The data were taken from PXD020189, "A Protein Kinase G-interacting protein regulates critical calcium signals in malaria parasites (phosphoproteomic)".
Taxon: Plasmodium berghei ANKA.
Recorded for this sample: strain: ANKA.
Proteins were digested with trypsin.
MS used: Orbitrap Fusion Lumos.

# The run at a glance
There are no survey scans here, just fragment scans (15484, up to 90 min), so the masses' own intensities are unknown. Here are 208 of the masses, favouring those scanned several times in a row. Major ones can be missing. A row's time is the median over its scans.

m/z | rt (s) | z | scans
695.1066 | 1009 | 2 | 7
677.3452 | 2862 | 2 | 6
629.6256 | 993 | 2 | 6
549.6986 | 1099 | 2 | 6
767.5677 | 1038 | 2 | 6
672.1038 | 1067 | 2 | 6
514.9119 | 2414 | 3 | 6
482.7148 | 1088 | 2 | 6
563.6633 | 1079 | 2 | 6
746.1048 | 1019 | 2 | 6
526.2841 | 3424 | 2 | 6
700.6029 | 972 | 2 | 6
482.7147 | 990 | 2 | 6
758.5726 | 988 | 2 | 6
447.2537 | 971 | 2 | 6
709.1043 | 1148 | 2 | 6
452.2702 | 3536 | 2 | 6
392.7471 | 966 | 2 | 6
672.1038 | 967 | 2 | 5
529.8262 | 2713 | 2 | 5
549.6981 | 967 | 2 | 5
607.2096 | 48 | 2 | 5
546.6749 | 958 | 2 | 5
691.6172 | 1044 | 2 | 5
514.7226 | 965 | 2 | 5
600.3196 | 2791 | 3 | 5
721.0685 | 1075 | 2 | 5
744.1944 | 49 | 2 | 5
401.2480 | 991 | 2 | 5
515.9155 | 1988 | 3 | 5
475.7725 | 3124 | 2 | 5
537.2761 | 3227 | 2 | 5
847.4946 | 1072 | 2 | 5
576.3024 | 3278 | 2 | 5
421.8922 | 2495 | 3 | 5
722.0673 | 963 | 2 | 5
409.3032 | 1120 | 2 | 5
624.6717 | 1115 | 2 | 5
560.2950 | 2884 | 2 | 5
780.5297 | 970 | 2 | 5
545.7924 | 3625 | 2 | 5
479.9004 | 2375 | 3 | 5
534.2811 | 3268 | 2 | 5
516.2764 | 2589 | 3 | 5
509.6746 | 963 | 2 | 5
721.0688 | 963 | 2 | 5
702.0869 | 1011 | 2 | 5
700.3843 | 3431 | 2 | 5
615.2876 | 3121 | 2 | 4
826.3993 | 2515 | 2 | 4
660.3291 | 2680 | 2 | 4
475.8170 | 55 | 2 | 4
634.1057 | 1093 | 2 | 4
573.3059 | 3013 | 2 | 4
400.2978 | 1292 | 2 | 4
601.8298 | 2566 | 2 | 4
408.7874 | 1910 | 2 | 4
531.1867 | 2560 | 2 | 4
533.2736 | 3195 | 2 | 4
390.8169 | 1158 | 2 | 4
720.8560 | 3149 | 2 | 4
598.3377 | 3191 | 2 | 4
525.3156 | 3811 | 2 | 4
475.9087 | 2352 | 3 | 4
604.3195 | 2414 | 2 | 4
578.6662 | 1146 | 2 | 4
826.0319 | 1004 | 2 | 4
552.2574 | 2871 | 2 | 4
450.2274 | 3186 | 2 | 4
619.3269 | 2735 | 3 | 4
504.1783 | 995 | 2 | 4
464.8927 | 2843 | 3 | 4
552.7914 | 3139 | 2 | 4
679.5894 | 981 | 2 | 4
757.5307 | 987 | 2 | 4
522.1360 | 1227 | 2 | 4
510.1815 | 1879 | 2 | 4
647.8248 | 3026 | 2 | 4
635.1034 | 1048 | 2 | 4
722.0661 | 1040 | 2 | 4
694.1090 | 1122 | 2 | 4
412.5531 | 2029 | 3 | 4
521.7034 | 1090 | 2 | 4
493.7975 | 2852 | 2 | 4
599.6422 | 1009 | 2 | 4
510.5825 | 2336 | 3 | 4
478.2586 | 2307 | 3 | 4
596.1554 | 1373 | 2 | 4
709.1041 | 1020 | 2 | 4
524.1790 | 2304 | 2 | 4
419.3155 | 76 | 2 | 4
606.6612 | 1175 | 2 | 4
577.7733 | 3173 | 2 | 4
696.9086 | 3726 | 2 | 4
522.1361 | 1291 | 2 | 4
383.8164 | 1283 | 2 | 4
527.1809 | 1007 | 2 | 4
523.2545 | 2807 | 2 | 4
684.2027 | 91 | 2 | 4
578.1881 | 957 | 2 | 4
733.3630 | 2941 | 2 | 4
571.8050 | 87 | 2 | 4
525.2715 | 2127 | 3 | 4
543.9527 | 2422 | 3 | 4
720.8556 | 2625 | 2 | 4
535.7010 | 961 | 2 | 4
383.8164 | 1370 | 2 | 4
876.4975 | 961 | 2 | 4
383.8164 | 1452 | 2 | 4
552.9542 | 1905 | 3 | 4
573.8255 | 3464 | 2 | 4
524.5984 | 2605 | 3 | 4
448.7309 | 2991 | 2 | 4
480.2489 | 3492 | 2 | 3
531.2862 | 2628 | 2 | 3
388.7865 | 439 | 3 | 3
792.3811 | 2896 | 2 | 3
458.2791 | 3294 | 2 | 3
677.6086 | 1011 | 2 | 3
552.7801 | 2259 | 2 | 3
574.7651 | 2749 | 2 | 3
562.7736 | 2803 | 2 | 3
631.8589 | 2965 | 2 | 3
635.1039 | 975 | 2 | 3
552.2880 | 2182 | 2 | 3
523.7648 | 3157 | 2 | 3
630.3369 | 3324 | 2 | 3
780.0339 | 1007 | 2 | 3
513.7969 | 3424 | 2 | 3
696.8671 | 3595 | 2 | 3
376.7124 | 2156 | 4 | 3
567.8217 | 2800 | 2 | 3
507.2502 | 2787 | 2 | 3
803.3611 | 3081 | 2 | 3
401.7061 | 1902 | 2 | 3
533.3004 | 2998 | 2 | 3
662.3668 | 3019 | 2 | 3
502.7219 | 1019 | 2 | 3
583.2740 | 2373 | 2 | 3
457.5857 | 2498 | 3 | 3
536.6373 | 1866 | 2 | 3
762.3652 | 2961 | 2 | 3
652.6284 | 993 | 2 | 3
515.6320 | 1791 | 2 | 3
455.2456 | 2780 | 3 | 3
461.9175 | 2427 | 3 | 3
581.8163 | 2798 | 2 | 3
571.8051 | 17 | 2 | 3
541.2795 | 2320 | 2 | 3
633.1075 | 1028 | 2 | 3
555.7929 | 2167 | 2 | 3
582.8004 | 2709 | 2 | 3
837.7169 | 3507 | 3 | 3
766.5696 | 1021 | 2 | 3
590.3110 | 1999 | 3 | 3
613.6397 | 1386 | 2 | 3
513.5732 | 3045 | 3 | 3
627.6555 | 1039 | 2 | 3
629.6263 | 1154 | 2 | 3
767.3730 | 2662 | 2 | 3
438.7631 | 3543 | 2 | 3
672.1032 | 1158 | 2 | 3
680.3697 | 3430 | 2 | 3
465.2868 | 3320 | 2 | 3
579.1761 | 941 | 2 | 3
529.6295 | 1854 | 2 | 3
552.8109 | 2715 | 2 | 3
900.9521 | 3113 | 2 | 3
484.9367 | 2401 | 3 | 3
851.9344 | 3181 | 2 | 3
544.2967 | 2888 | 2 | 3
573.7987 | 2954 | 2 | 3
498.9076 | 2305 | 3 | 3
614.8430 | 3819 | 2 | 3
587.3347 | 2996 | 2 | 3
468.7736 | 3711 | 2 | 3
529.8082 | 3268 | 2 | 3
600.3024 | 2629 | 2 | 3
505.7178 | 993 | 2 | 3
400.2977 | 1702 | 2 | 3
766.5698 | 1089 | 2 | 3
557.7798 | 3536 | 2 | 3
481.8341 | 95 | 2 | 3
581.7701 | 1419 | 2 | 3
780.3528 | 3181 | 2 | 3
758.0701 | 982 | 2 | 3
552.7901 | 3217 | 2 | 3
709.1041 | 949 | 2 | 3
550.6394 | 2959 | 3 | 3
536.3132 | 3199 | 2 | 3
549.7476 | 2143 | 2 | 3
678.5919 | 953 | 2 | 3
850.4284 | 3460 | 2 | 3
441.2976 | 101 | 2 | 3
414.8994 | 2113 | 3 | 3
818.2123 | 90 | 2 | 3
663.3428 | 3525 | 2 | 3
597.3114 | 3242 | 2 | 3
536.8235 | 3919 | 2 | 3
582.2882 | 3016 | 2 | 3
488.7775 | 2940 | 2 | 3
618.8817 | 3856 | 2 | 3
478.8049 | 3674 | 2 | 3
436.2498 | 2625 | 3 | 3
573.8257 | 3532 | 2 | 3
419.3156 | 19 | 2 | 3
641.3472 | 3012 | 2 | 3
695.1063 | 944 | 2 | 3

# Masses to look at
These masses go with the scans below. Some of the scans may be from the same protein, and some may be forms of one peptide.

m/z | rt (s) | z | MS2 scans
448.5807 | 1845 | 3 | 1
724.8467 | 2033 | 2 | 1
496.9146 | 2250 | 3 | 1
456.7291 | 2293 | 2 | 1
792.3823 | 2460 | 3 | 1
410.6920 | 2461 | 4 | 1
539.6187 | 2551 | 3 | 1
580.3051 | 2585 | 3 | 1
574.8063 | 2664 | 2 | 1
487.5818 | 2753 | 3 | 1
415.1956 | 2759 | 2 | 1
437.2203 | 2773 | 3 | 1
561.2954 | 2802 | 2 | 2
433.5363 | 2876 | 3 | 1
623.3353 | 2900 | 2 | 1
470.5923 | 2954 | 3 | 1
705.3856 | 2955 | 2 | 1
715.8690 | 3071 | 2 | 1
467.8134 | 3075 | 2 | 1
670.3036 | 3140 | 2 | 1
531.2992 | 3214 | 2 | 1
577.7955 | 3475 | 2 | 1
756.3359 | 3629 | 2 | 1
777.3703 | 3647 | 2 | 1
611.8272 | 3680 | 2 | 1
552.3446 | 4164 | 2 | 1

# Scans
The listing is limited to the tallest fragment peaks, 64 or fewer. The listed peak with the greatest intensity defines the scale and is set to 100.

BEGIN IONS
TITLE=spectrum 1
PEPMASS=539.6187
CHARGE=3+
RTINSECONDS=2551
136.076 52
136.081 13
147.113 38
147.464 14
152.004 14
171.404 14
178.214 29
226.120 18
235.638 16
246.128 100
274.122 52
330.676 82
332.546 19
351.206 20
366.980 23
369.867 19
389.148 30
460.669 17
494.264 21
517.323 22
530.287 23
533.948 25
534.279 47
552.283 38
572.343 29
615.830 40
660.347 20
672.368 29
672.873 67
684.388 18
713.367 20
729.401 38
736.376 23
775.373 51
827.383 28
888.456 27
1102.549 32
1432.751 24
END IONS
ID: C[Carbamidomethyl]LIKDVIDNRNEK - almost certain, 99%
Protein: Polyadenylate-binding protein-interacting protein 1, putative (PBANKA_0939600, A0A509AJ49)
Marked peaks: 246.128 a2, 330.676 y5 2+, 274.122 b2, 775.373 y6, 534.279 precursor-NH3 3+ M+1, 615.830 y10 2+, 147.113 y1, 729.401 b6, 1102.549 y9, 672.368 y11 2+, 888.456 y7, 533.948 precursor-NH3 3+, 494.264 y8 2+, 660.347 y5

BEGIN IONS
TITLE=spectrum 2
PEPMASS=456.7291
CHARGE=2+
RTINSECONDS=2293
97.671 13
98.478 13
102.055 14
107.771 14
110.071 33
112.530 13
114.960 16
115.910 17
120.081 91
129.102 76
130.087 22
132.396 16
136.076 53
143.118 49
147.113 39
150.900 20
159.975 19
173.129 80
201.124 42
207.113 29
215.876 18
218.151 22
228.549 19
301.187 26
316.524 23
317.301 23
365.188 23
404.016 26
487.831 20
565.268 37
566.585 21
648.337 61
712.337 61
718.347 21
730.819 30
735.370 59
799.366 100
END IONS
ID: ISFAEM[Oxidation]AK - almost certain, 99%
Protein: Polyadenylate-binding protein-interacting protein 1, putative (PBANKA_0939600, A0A509AJ49)
Marked peaks: 799.366 y7, 120.081 F immonium, 173.129 a2, 129.102 y1-H2O, 712.337 y6, 648.337 y6-CH4SO, 735.370 y7-CH4SO, 201.124 b2, 147.113 y1, 565.268 y5, 301.187 y3-CH4SO, 365.188 y3, 130.087 y1-NH3, 218.151 y2, 102.055 E immonium

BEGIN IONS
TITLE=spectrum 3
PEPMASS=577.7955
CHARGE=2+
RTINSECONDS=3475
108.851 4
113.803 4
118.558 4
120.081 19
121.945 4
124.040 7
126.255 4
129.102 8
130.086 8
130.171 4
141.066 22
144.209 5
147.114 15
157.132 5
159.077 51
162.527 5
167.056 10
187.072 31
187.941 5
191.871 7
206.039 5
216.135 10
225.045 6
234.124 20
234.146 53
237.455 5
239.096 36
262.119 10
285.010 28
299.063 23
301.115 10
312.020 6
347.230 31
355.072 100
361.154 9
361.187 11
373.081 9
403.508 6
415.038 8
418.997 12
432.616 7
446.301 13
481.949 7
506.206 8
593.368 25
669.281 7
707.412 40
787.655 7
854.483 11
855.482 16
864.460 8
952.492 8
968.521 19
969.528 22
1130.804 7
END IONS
ID: GENFNFVLSK - almost certain, 99%
Protein: Polyadenylate-binding protein-interacting protein 1, putative (PBANKA_0939600, A0A509AJ49)
Marked peaks: 234.146 y2, 159.077 a2, 707.412 y6, 187.072 b2, 347.230 y3, 593.368 y5, 969.528 y8 M+1, 234.124 internal NF-CO, 120.081 F immonium, 968.521 y8, 147.114 y1, 446.301 y4, 361.187 internal NFV, 854.483 y7, 301.115 b3, 262.119 internal NF, 216.135 y2-H2O, 129.102 y1-H2O, 130.086 y1-NH3

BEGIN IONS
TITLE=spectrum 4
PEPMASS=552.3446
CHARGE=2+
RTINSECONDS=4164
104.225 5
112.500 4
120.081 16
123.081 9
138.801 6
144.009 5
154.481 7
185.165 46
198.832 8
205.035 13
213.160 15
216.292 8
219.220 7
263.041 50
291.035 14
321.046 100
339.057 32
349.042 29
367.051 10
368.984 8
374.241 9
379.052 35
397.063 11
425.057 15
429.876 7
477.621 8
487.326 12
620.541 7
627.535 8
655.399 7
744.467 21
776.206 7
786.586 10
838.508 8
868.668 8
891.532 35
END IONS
ID: VLFGSLLINK - highly likely, 90%
Protein: 6-cysteine protein P230p (PBANKA_0306000, A0A509AHL7)
Marked peaks: 185.165 a2, 891.532 y8, 744.467 y7, 120.081 F immonium, 213.160 b2, 487.326 y4, 374.241 y3

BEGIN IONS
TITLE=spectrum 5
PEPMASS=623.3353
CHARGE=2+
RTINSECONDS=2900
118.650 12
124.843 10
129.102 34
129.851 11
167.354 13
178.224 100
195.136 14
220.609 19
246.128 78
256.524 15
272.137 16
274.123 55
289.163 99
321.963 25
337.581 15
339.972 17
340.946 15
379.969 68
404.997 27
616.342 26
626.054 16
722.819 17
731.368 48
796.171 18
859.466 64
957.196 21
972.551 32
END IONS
Compared with scan 1, this peptide measures about 371.18 Da lighter. Recurring here: scan 1's b2. Moved by the same mass: scan 1's y5 to 289.163 (y2 here), y9 to 731.368 (y6 here).
ID: C[Carbamidomethyl]LIKDVIDNR - almost certain, 99%
Protein: Polyadenylate-binding protein-interacting protein 1, putative (PBANKA_0939600, A0A509AJ49)
Marked peaks: 289.163 y2, 246.128 a2, 859.466 y7, 274.123 b2, 731.368 y6, 972.551 y8, 616.342 y5, 272.137 y2-NH3

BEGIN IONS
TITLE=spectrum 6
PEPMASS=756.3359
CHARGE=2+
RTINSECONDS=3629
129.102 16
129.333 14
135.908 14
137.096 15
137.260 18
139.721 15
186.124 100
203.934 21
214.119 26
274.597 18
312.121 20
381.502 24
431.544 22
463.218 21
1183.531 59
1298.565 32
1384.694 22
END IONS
ID: NVDPDFDVFSDNK - highly likely, 90%
Protein: 6-cysteine protein P230p (PBANKA_0306000, A0A509AHL7)
Marked peaks: 186.124 a2, 1183.531 y10, 1298.565 y11, 214.119 b2, 463.218 y4, 312.121 b3-NH3, 129.102 y1-H2O

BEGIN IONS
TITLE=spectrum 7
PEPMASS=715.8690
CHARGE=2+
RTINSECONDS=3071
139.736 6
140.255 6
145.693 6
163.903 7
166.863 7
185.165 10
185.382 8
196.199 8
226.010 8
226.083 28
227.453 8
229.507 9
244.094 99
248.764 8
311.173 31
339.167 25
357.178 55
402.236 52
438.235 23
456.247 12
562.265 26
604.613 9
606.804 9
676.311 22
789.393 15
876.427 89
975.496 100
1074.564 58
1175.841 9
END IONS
ID: ENIVVSLNC[Carbamidomethyl]PTGK - almost certain, 99%
Protein: 6-cysteine protein P230p (PBANKA_0306000, A0A509AHL7)
Marked peaks: 975.496 y9, 244.094 b2, 876.427 y8, 1074.564 y10, 357.178 b3, 402.236 y4, 226.083 b2-H2O, 562.265 y5, 339.167 b3-H2O, 438.235 b4-H2O, 676.311 y6, 789.393 y7, 456.247 b4

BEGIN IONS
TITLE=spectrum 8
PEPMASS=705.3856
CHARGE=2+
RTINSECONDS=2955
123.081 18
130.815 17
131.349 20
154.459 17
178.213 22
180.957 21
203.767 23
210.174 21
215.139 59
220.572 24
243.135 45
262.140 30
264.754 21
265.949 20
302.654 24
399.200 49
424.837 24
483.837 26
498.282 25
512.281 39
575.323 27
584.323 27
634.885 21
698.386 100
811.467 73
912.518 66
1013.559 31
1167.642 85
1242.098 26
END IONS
ID: LEGPTTLSVLHDK - almost certain, 99%
Protein: Polyadenylate-binding protein-interacting protein 1, putative (PBANKA_0939600, A0A509AJ49)
Marked peaks: 698.386 y6, 1167.642 y11, 811.467 y7, 912.518 y8, 215.139 a2, 399.200 y3, 243.135 b2, 512.281 y4, 1013.559 y9, 262.140 y2, 575.323 y11-H2O 2+, 584.323 y11 2+, 498.282 y9-H2O 2+

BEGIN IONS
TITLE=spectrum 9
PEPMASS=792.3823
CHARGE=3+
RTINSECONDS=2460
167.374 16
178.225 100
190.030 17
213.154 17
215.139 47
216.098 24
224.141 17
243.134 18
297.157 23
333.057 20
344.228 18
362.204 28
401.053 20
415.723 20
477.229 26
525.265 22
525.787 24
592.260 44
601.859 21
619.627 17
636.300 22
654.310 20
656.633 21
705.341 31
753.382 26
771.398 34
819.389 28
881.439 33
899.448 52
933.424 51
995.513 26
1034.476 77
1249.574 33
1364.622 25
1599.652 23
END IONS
ID: EIGKDEVQINSQTNNLDDNTK - almost certain, 99%
Protein: Polyadenylate-binding protein-interacting protein 1, putative (PBANKA_0939600, A0A509AJ49)
Marked peaks: 1034.476 y9, 899.448 b8, 933.424 y8, 215.139 a2, 592.260 y5, 771.398 b7, 1249.574 y11, 881.439 b8-H2O, 705.341 y6, 819.389 y7, 362.204 y3, 753.382 b7-H2O, 995.513 b9-NH3, 477.229 y4, 216.098 internal SQ, 525.265 b5-H2O, 654.310 b6-H2O, 243.134 b2

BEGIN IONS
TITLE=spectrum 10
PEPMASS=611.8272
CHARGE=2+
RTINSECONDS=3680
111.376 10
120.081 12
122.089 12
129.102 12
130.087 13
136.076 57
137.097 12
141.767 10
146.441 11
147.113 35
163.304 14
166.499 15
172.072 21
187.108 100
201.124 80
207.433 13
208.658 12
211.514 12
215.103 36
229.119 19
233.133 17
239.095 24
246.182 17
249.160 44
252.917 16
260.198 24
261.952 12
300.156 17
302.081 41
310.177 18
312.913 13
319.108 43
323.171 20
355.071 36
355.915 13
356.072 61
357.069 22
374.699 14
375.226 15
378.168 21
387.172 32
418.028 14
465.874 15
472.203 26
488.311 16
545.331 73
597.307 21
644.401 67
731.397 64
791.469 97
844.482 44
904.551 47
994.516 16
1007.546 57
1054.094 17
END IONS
ID: GNM[Oxidation]LFVGELVK - almost certain, 99%
Protein: Polyadenylate-binding protein-interacting protein 1, putative (PBANKA_0939600, A0A509AJ49)
Marked peaks: 791.469 y7, 545.331 y5, 644.401 y6, 904.551 y8, 319.108 b3, 302.081 b3-NH3, 147.113 y1, 172.072 b2, 246.182 y2, 300.156 internal GEL, 488.311 y4, 130.087 y1-NH3, 120.081 F immonium, 129.102 y1-H2O
Likely also present: DVYINELDLK (2+), giving 215.103 b2, 260.198 y2, 375.226 y3, 378.168 b3, 731.397 y6, 844.482 y7, 1007.546 y8

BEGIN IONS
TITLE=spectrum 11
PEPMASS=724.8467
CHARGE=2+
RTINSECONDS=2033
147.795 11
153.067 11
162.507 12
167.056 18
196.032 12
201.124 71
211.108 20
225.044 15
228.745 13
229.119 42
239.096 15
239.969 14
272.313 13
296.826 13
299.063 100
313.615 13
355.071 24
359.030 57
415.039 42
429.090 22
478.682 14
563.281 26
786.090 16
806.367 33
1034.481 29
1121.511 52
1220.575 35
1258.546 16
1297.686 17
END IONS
ID: EVVSDLNESNNTK - highly likely, 90%
Protein: Polyadenylate-binding protein-interacting protein 1, putative (PBANKA_0939600, A0A509AJ49)
Marked peaks: 201.124 a2, 1121.511 y10, 229.119 b2, 1220.575 y11, 806.367 y7, 1034.481 y9, 563.281 y5, 211.108 b2-H2O

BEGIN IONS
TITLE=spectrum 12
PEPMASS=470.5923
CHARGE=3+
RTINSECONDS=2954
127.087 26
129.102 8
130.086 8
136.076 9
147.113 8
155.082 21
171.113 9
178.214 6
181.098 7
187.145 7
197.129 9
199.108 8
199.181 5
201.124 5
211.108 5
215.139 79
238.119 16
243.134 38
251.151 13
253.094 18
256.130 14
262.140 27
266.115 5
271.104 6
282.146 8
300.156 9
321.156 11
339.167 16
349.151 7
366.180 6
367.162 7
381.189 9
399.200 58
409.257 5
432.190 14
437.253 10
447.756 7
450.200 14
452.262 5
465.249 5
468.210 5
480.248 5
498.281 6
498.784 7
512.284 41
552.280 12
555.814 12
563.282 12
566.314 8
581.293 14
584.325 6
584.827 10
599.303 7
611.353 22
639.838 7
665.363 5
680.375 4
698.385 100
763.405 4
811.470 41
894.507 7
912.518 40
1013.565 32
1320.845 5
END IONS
Same neutral mass as scan 8, in a different charge state and at about the same time. Recurring here: that scan's y2, y3, y4, y6, y7, y8, y9 and y11 2+.
ID: LEGPTTLSVLHDK - almost certain, 99%
Protein: Polyadenylate-binding protein-interacting protein 1, putative (PBANKA_0939600, A0A509AJ49)
Marked peaks: 698.385 y6, 215.139 a2, 399.200 y3, 512.284 y4, 811.470 y7, 912.518 y8, 243.134 b2, 1013.565 y9, 262.140 y2, 127.087 internal GP-CO, 611.353 y5, 155.082 internal GP, 253.094 internal HD, 238.119 internal GPT-H2O, 256.130 internal GPT, 581.293 b6-H2O, 251.151 internal LH, 555.814 y10 2+, 437.253 internal SVLH, 381.189 y3-H2O, 171.113 internal PT-CO, 300.156 b3, 129.102 y1-H2O, 282.146 b3-H2O, 199.108 internal PT, 147.113 y1, 130.086 y1-NH3, 639.838 y12-H2O 2+, 181.098 internal PT-H2O, 599.303 b6, 498.784 y9-H2O 2+ M+1, 894.507 y8-H2O, 447.756 y8-H2O 2+, 498.281 y9-H2O 2+, 584.325 y11 2+, 366.180 internal LHD, 465.249 internal VLHD, 480.248 b5-H2O, 201.124 internal LS, 680.375 y6-H2O

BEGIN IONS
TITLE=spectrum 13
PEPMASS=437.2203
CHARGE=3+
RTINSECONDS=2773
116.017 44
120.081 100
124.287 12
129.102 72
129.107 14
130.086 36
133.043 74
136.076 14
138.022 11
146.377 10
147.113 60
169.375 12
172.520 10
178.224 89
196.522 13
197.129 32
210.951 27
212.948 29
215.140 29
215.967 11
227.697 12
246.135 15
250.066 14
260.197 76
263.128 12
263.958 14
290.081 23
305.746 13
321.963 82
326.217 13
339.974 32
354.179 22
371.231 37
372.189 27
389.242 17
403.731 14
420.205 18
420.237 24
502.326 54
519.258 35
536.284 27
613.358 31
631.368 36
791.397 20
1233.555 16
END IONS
ID: KNEFC[Carbamidomethyl]EIELK - almost certain, 99%
Protein: 6-cysteine protein P230p (PBANKA_0306000, A0A509AHL7)
Marked peaks: 120.081 F immonium, 260.197 y2, 133.043 C(cam) immonium, 129.102 y1-H2O, 147.113 y1, 502.326 y4, 371.231 y3-H2O, 130.086 y1-NH3, 631.368 y5, 519.258 b4, 613.358 y5-H2O, 372.189 b3, 354.179 b3-H2O, 791.397 y6, 389.242 y3

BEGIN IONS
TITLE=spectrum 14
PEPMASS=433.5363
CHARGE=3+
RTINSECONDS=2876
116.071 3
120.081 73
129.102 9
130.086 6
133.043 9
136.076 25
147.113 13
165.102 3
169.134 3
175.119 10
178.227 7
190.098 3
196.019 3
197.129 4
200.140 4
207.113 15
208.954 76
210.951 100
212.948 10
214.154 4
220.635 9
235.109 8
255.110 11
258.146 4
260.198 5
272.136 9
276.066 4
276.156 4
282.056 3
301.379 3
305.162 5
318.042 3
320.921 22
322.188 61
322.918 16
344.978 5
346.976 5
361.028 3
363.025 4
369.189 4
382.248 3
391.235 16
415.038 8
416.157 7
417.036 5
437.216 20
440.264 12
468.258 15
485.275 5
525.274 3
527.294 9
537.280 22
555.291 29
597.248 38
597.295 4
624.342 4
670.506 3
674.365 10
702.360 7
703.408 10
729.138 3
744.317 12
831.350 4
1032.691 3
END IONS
ID: DRPVSFC[Carbamidomethyl]DFR - almost certain, 99%
Protein: 6-cysteine protein P230p (PBANKA_0306000, A0A509AHL7)
Marked peaks: 120.081 F immonium, 322.188 y2, 597.248 y4, 555.291 b5, 537.280 b5-H2O, 437.216 y3, 468.258 b4, 744.317 y5, 440.264 a4, 255.110 b2-NH3, 175.119 y1, 674.365 a6, 272.136 b2, 133.043 C(cam) immonium, 527.294 a5, 702.360 b6, 305.162 y2-NH3, 369.189 b3, 831.350 y6

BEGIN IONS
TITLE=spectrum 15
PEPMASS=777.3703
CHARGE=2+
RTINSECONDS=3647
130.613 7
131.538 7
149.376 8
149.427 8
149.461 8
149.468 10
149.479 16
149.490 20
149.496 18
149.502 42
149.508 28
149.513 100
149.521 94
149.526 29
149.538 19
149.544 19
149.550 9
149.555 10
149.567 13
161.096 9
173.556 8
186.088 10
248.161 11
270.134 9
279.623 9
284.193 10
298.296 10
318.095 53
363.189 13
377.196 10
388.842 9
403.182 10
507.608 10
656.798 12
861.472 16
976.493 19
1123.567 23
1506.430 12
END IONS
ID: SDDIFDGNTIIDTK - highly likely, 90%
Protein: 6-cysteine protein P230p (PBANKA_0306000, A0A509AHL7)
Marked peaks: 318.095 b3, 1123.567 y10, 976.493 y9, 861.472 y8, 363.189 y3, 248.161 y2

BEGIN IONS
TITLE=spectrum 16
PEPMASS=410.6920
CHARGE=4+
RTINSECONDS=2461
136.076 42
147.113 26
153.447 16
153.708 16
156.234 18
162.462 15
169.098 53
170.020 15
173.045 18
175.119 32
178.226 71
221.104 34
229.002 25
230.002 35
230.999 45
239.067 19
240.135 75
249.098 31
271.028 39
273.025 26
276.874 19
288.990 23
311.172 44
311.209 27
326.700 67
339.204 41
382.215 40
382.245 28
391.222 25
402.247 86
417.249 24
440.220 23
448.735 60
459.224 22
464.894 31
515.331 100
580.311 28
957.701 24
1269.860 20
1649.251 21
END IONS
ID: NDEHTFDEHINIR - almost certain, 99%
Protein: Uncharacterized protein (PBANKA_1142100, A0A509AT77)
Marked peaks: 515.331 y4, 402.247 y3, 326.700 y5 2+, 448.735 y7 2+, 382.215 y6-H2O 2+, 175.119 y1, 391.222 y6 2+, 440.220 y7-NH3 2+

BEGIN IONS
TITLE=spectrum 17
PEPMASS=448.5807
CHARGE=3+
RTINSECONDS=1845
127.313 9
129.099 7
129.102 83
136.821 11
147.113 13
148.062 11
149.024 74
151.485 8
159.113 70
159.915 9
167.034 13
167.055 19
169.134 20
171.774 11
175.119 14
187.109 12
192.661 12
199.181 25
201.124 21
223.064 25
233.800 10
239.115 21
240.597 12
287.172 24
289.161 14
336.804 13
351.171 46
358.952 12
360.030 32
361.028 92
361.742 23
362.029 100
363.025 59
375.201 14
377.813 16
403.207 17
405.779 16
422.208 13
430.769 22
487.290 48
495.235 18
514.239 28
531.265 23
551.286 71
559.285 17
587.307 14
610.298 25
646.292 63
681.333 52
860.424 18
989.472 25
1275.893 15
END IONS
ID: ILKETIDQNNR - almost certain, 99%
Protein: Polyadenylate-binding protein-interacting protein 1, putative (PBANKA_0939600, A0A509AJ49)
Marked peaks: 646.292 y5, 514.239 y4-NH3, 989.472 y8, 199.181 a2, 531.265 y4, 169.134 b3-H2O 2+, 860.424 y7, 495.235 y8 2+, 559.285 y9 2+, 403.207 y3, 175.119 y1, 289.161 y2

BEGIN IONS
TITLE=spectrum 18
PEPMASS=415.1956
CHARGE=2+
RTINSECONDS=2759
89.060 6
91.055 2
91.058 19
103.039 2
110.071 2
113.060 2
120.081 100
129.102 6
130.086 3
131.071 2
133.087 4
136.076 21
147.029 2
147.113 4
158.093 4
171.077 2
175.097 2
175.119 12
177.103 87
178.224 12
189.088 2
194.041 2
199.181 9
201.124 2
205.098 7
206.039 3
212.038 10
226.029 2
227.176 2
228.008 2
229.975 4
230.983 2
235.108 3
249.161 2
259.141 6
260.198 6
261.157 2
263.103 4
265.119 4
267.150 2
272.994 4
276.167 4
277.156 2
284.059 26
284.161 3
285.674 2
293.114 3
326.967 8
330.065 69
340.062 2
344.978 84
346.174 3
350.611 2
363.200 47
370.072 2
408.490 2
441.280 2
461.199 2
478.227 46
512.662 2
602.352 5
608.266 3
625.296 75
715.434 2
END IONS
ID: GFFDSTR - almost certain, 99%
Protein: Polyadenylate-binding protein-interacting protein 1, putative (PBANKA_0939600, A0A509AJ49)
Marked peaks: 120.081 F immonium, 177.103 a2, 625.296 y5, 363.200 y3, 478.227 y4, 175.119 y1, 205.098 b2, 259.141 y2-NH3, 263.103 internal FD, 276.167 y2, 158.093 y1-NH3, 346.174 y3-NH3, 608.266 y5-NH3, 235.108 internal FD-CO, 189.088 internal ST, 461.199 y4-NH3, 171.077 internal ST-H2O

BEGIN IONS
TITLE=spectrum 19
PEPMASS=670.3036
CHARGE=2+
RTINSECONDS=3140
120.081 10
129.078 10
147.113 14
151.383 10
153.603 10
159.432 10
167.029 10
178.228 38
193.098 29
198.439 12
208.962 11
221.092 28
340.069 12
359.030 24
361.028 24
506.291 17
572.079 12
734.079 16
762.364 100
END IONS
ID: GYELDPPNC[Carbamidomethyl]FK - more likely than not, 65%; else another sequence or form - less likely, 35%
Protein: 6-cysteine protein P230p (PBANKA_0306000, A0A509AHL7), if the peptide is right
Marked peaks: 762.364 y6, 193.098 a2, 221.092 b2, 147.113 y1, 120.081 F immonium

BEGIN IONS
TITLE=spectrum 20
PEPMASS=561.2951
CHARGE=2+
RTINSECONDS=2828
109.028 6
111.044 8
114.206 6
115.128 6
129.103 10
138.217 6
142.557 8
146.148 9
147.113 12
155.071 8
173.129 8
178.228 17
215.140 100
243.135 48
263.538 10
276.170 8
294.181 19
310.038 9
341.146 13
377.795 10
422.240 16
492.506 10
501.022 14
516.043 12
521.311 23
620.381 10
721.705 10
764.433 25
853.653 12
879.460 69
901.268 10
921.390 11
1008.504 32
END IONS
ID: LEDGSVVQFK - almost certain, 99%
Protein: Polyadenylate-binding protein-interacting protein 1, putative (PBANKA_0939600, A0A509AJ49)
Marked peaks: 215.140 a2, 879.460 y8, 243.135 b2, 1008.504 y9, 764.433 y7, 521.311 y4, 294.181 y2, 422.240 y3, 147.113 y1, 129.103 y1-H2O, 620.381 y5, 276.170 y2-H2O

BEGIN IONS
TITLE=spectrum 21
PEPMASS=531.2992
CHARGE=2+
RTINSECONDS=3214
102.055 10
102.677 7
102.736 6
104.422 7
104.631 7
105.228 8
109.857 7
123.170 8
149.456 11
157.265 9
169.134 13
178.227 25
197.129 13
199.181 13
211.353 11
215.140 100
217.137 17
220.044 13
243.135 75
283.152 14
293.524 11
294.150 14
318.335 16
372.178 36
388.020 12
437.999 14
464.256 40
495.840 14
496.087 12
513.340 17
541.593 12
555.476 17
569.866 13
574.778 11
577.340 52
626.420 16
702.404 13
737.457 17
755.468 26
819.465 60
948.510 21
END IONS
ID: LEEIIGLM[Oxidation]K - almost certain, 99%
Protein: Polyadenylate-binding protein-interacting protein 1, putative (PBANKA_0939600, A0A509AJ49)
Marked peaks: 215.140 a2, 243.135 b2, 819.465 y7, 577.340 y5, 464.256 y4, 372.178 b3, 755.468 y7-CH4SO, 948.510 y8, 513.340 y5-CH4SO, 294.150 y2, 102.055 E immonium

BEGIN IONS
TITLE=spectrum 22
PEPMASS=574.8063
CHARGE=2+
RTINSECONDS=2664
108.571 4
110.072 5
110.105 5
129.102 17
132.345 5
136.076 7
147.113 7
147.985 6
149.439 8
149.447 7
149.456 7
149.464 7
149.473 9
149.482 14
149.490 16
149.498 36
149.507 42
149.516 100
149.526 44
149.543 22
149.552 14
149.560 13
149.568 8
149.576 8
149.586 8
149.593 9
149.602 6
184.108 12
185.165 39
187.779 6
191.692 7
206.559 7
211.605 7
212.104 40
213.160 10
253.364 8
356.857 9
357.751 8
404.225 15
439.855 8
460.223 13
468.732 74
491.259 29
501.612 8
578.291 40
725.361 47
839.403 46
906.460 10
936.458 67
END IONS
ID: IVPNFSSASAR - almost certain, 99%
Protein: Polyadenylate-binding protein-interacting protein 1, putative (PBANKA_0939600, A0A509AJ49)
Marked peaks: 468.732 y9 2+, 936.458 y9, 725.361 y7, 839.403 y8, 578.291 y6, 212.104 internal PN, 185.165 a2, 491.259 y5, 404.225 y4, 460.223 y9-NH3 2+, 184.108 internal PN-CO, 213.160 b2

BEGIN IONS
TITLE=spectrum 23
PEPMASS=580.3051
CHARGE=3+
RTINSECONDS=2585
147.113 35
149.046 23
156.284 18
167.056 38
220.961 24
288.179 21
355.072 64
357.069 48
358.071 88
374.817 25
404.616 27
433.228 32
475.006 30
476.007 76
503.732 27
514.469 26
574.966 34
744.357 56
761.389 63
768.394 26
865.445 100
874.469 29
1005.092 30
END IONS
ID: KFEELNIPSKYNEK - highly likely, 90%
Protein: Polyadenylate-binding protein-interacting protein 1, putative (PBANKA_0939600, A0A509AJ49)
Marked peaks: 865.445 y7, 761.389 b6, 744.357 b6-NH3, 147.113 y1, 433.228 y7 2+, 874.469 b7, 768.394 y6

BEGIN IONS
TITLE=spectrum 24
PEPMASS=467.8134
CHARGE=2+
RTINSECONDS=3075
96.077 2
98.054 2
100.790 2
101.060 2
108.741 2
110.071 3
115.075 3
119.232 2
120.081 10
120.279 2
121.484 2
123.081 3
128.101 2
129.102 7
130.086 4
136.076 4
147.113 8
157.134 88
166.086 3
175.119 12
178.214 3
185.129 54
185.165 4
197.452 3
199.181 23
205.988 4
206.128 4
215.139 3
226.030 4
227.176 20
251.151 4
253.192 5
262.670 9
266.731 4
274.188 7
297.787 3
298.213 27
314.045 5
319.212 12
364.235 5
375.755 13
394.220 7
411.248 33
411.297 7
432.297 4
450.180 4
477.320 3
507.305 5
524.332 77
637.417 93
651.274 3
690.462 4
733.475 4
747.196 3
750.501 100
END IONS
ID: AIILLHVR - almost certain, 99%
Protein: 6-cysteine protein P230p (PBANKA_0306000, A0A509AHL7)
Marked peaks: 750.501 y6, 637.417 y5, 157.134 a2, 524.332 y4, 185.129 b2, 411.248 y3, 298.213 b3, 199.181 internal II-CO, 227.176 internal II, 375.755 y6 2+, 319.212 y5 2+, 175.119 y1, 262.670 y4 2+, 274.188 y2, 411.297 b4, 394.220 y3-NH3, 507.305 y4-NH3, 364.235 internal LLH, 251.151 internal LH, 733.475 y6-NH3, 432.297 y7 2+, 477.320 internal ILLH, 110.071 H immonium

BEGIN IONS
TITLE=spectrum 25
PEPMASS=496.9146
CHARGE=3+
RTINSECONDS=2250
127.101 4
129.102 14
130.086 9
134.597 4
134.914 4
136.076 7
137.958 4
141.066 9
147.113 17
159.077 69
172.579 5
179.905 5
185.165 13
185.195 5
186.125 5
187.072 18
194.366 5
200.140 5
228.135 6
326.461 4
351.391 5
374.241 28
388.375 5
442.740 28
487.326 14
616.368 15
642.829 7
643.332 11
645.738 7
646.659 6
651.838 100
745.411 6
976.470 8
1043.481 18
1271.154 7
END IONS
ID: DAGNRETEELGGIK - highly likely, 90%
Protein: Polyadenylate-binding protein-interacting protein 1, putative (PBANKA_0939600, A0A509AJ49)
Marked peaks: 651.838 y12 2+, 159.077 a2, 374.241 y4, 187.072 b2, 147.113 y1, 616.368 y6, 487.326 y5, 129.102 y1-H2O, 130.086 y1-NH3, 642.829 y12-H2O 2+, 745.411 y7, 228.135 internal LGG

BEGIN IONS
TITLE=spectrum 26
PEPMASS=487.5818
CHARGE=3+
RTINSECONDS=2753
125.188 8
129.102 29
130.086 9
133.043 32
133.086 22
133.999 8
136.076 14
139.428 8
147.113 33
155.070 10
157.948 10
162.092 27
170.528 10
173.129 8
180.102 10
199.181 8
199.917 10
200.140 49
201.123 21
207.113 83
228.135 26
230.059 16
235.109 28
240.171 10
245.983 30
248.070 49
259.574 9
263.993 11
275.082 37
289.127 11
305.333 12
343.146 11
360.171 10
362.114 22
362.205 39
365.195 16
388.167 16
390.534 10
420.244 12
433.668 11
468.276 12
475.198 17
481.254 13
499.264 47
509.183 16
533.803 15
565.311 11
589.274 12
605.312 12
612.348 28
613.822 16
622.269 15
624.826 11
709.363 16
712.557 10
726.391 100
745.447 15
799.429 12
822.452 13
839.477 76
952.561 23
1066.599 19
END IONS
ID: FSC[Carbamidomethyl]NIINIHSQK - almost certain, 99%
Protein: 6-cysteine protein P230p (PBANKA_0306000, A0A509AHL7)
Marked peaks: 726.391 y6, 207.113 a2, 839.477 y7, 248.070 internal SC[Carbamidomethyl], 200.140 internal NI-CO, 499.264 y4, 362.205 y3, 275.082 internal C[Carbamidomethyl]N, 147.113 y1, 133.043 C(cam) immonium, 129.102 y1-H2O, 235.109 b2, 612.348 y5, 228.135 internal NI, 952.561 y8, 362.114 internal SC[Carbamidomethyl]N, 1066.599 y9, 475.198 internal SC[Carbamidomethyl]NI, 388.167 internal C[Carbamidomethyl]NI, 709.363 y6-NH3, 365.195 internal NIH, 613.822 y10 2+, 509.183 b4, 230.059 internal SC[Carbamidomethyl]-H2O, 622.269 b5, 533.803 y9 2+, 822.452 y7-NH3, 481.254 y4-H2O, 468.276 y8-NH3 2+, 420.244 y7 2+, 605.312 y10-NH3 2+, 130.086 y1-NH3

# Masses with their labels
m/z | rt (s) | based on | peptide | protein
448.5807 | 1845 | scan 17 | ILKETIDQNNR | Polyadenylate-binding protein-interacting protein 1, putative (A0A509AJ49)
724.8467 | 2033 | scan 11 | EVVSDLNESNNTK | Polyadenylate-binding protein-interacting protein 1, putative (A0A509AJ49)
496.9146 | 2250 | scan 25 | DAGNRETEELGGIK | Polyadenylate-binding protein-interacting protein 1, putative (A0A509AJ49)
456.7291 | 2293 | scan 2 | ISFAEM[Oxidation]AK | Polyadenylate-binding protein-interacting protein 1, putative (A0A509AJ49)
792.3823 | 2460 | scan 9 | EIGKDEVQINSQTNNLDDNTK | Polyadenylate-binding protein-interacting protein 1, putative (A0A509AJ49)
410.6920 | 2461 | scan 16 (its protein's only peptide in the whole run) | NDEHTFDEHINIR | Uncharacterized protein (A0A509AT77) (rests on one peptide)
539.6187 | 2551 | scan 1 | C[Carbamidomethyl]LIKDVIDNRNEK | Polyadenylate-binding protein-interacting protein 1, putative (A0A509AJ49)
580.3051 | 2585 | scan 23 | KFEELNIPSKYNEK | Polyadenylate-binding protein-interacting protein 1, putative (A0A509AJ49)
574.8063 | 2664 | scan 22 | IVPNFSSASAR | Polyadenylate-binding protein-interacting protein 1, putative (A0A509AJ49)
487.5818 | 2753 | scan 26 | FSC[Carbamidomethyl]NIINIHSQK | 6-cysteine protein P230p (A0A509AHL7)
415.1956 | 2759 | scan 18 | GFFDSTR | Polyadenylate-binding protein-interacting protein 1, putative (A0A509AJ49)
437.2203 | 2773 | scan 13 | KNEFC[Carbamidomethyl]EIELK | 6-cysteine protein P230p (A0A509AHL7)
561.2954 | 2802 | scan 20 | LEDGSVVQFK | Polyadenylate-binding protein-interacting protein 1, putative (A0A509AJ49)
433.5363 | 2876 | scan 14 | DRPVSFC[Carbamidomethyl]DFR | 6-cysteine protein P230p (A0A509AHL7)
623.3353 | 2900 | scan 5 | C[Carbamidomethyl]LIKDVIDNR | Polyadenylate-binding protein-interacting protein 1, putative (A0A509AJ49)
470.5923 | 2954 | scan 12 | LEGPTTLSVLHDK | Polyadenylate-binding protein-interacting protein 1, putative (A0A509AJ49)
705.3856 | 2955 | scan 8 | LEGPTTLSVLHDK | Polyadenylate-binding protein-interacting protein 1, putative (A0A509AJ49)
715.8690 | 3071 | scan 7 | ENIVVSLNC[Carbamidomethyl]PTGK | 6-cysteine protein P230p (A0A509AHL7)
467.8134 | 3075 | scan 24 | AIILLHVR | 6-cysteine protein P230p (A0A509AHL7)
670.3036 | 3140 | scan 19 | GYELDPPNC[Carbamidomethyl]FK (uncertain) | 6-cysteine protein P230p (A0A509AHL7), if the peptide is right
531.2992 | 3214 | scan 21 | LEEIIGLM[Oxidation]K | Polyadenylate-binding protein-interacting protein 1, putative (A0A509AJ49)
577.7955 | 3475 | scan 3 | GENFNFVLSK | Polyadenylate-binding protein-interacting protein 1, putative (A0A509AJ49)
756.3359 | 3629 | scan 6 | NVDPDFDVFSDNK | 6-cysteine protein P230p (A0A509AHL7)
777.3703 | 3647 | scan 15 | SDDIFDGNTIIDTK | 6-cysteine protein P230p (A0A509AHL7)
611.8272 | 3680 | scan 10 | GNM[Oxidation]LFVGELVK | Polyadenylate-binding protein-interacting protein 1, putative (A0A509AJ49)
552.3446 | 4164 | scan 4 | VLFGSLLINK | 6-cysteine protein P230p (A0A509AHL7)

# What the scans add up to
- Scans 1, 2, 3, 5, 8, 9, 10, 11, 12, 17, 18, 20, 21, 22, 23 and 25: 15 peptides of Polyadenylate-binding protein-interacting protein 1, putative (PBANKA_0939600, A0A509AJ49). These scans cover residues 1346-1358, 1823-1833, 1923-1943, 1993-2000, 2127-2140, 2307-2316, 2498-2504, 2582-2590, 2622-2631, 2673-2683, 2767-2779, 2788-2811 and 3181-3194 of its 3296 residues.
- Scans 4, 6, 7, 13, 14, 15, 24 and 26: 8 peptides of 6-cysteine protein P230p (PBANKA_0306000, A0A509AHL7). These scans cover residues 404-415, 565-572, 577-586, 999-1011, 1140-1153, 1294-1316 and 1574-1583 of its 2287 residues. Scan 19 may belong here too.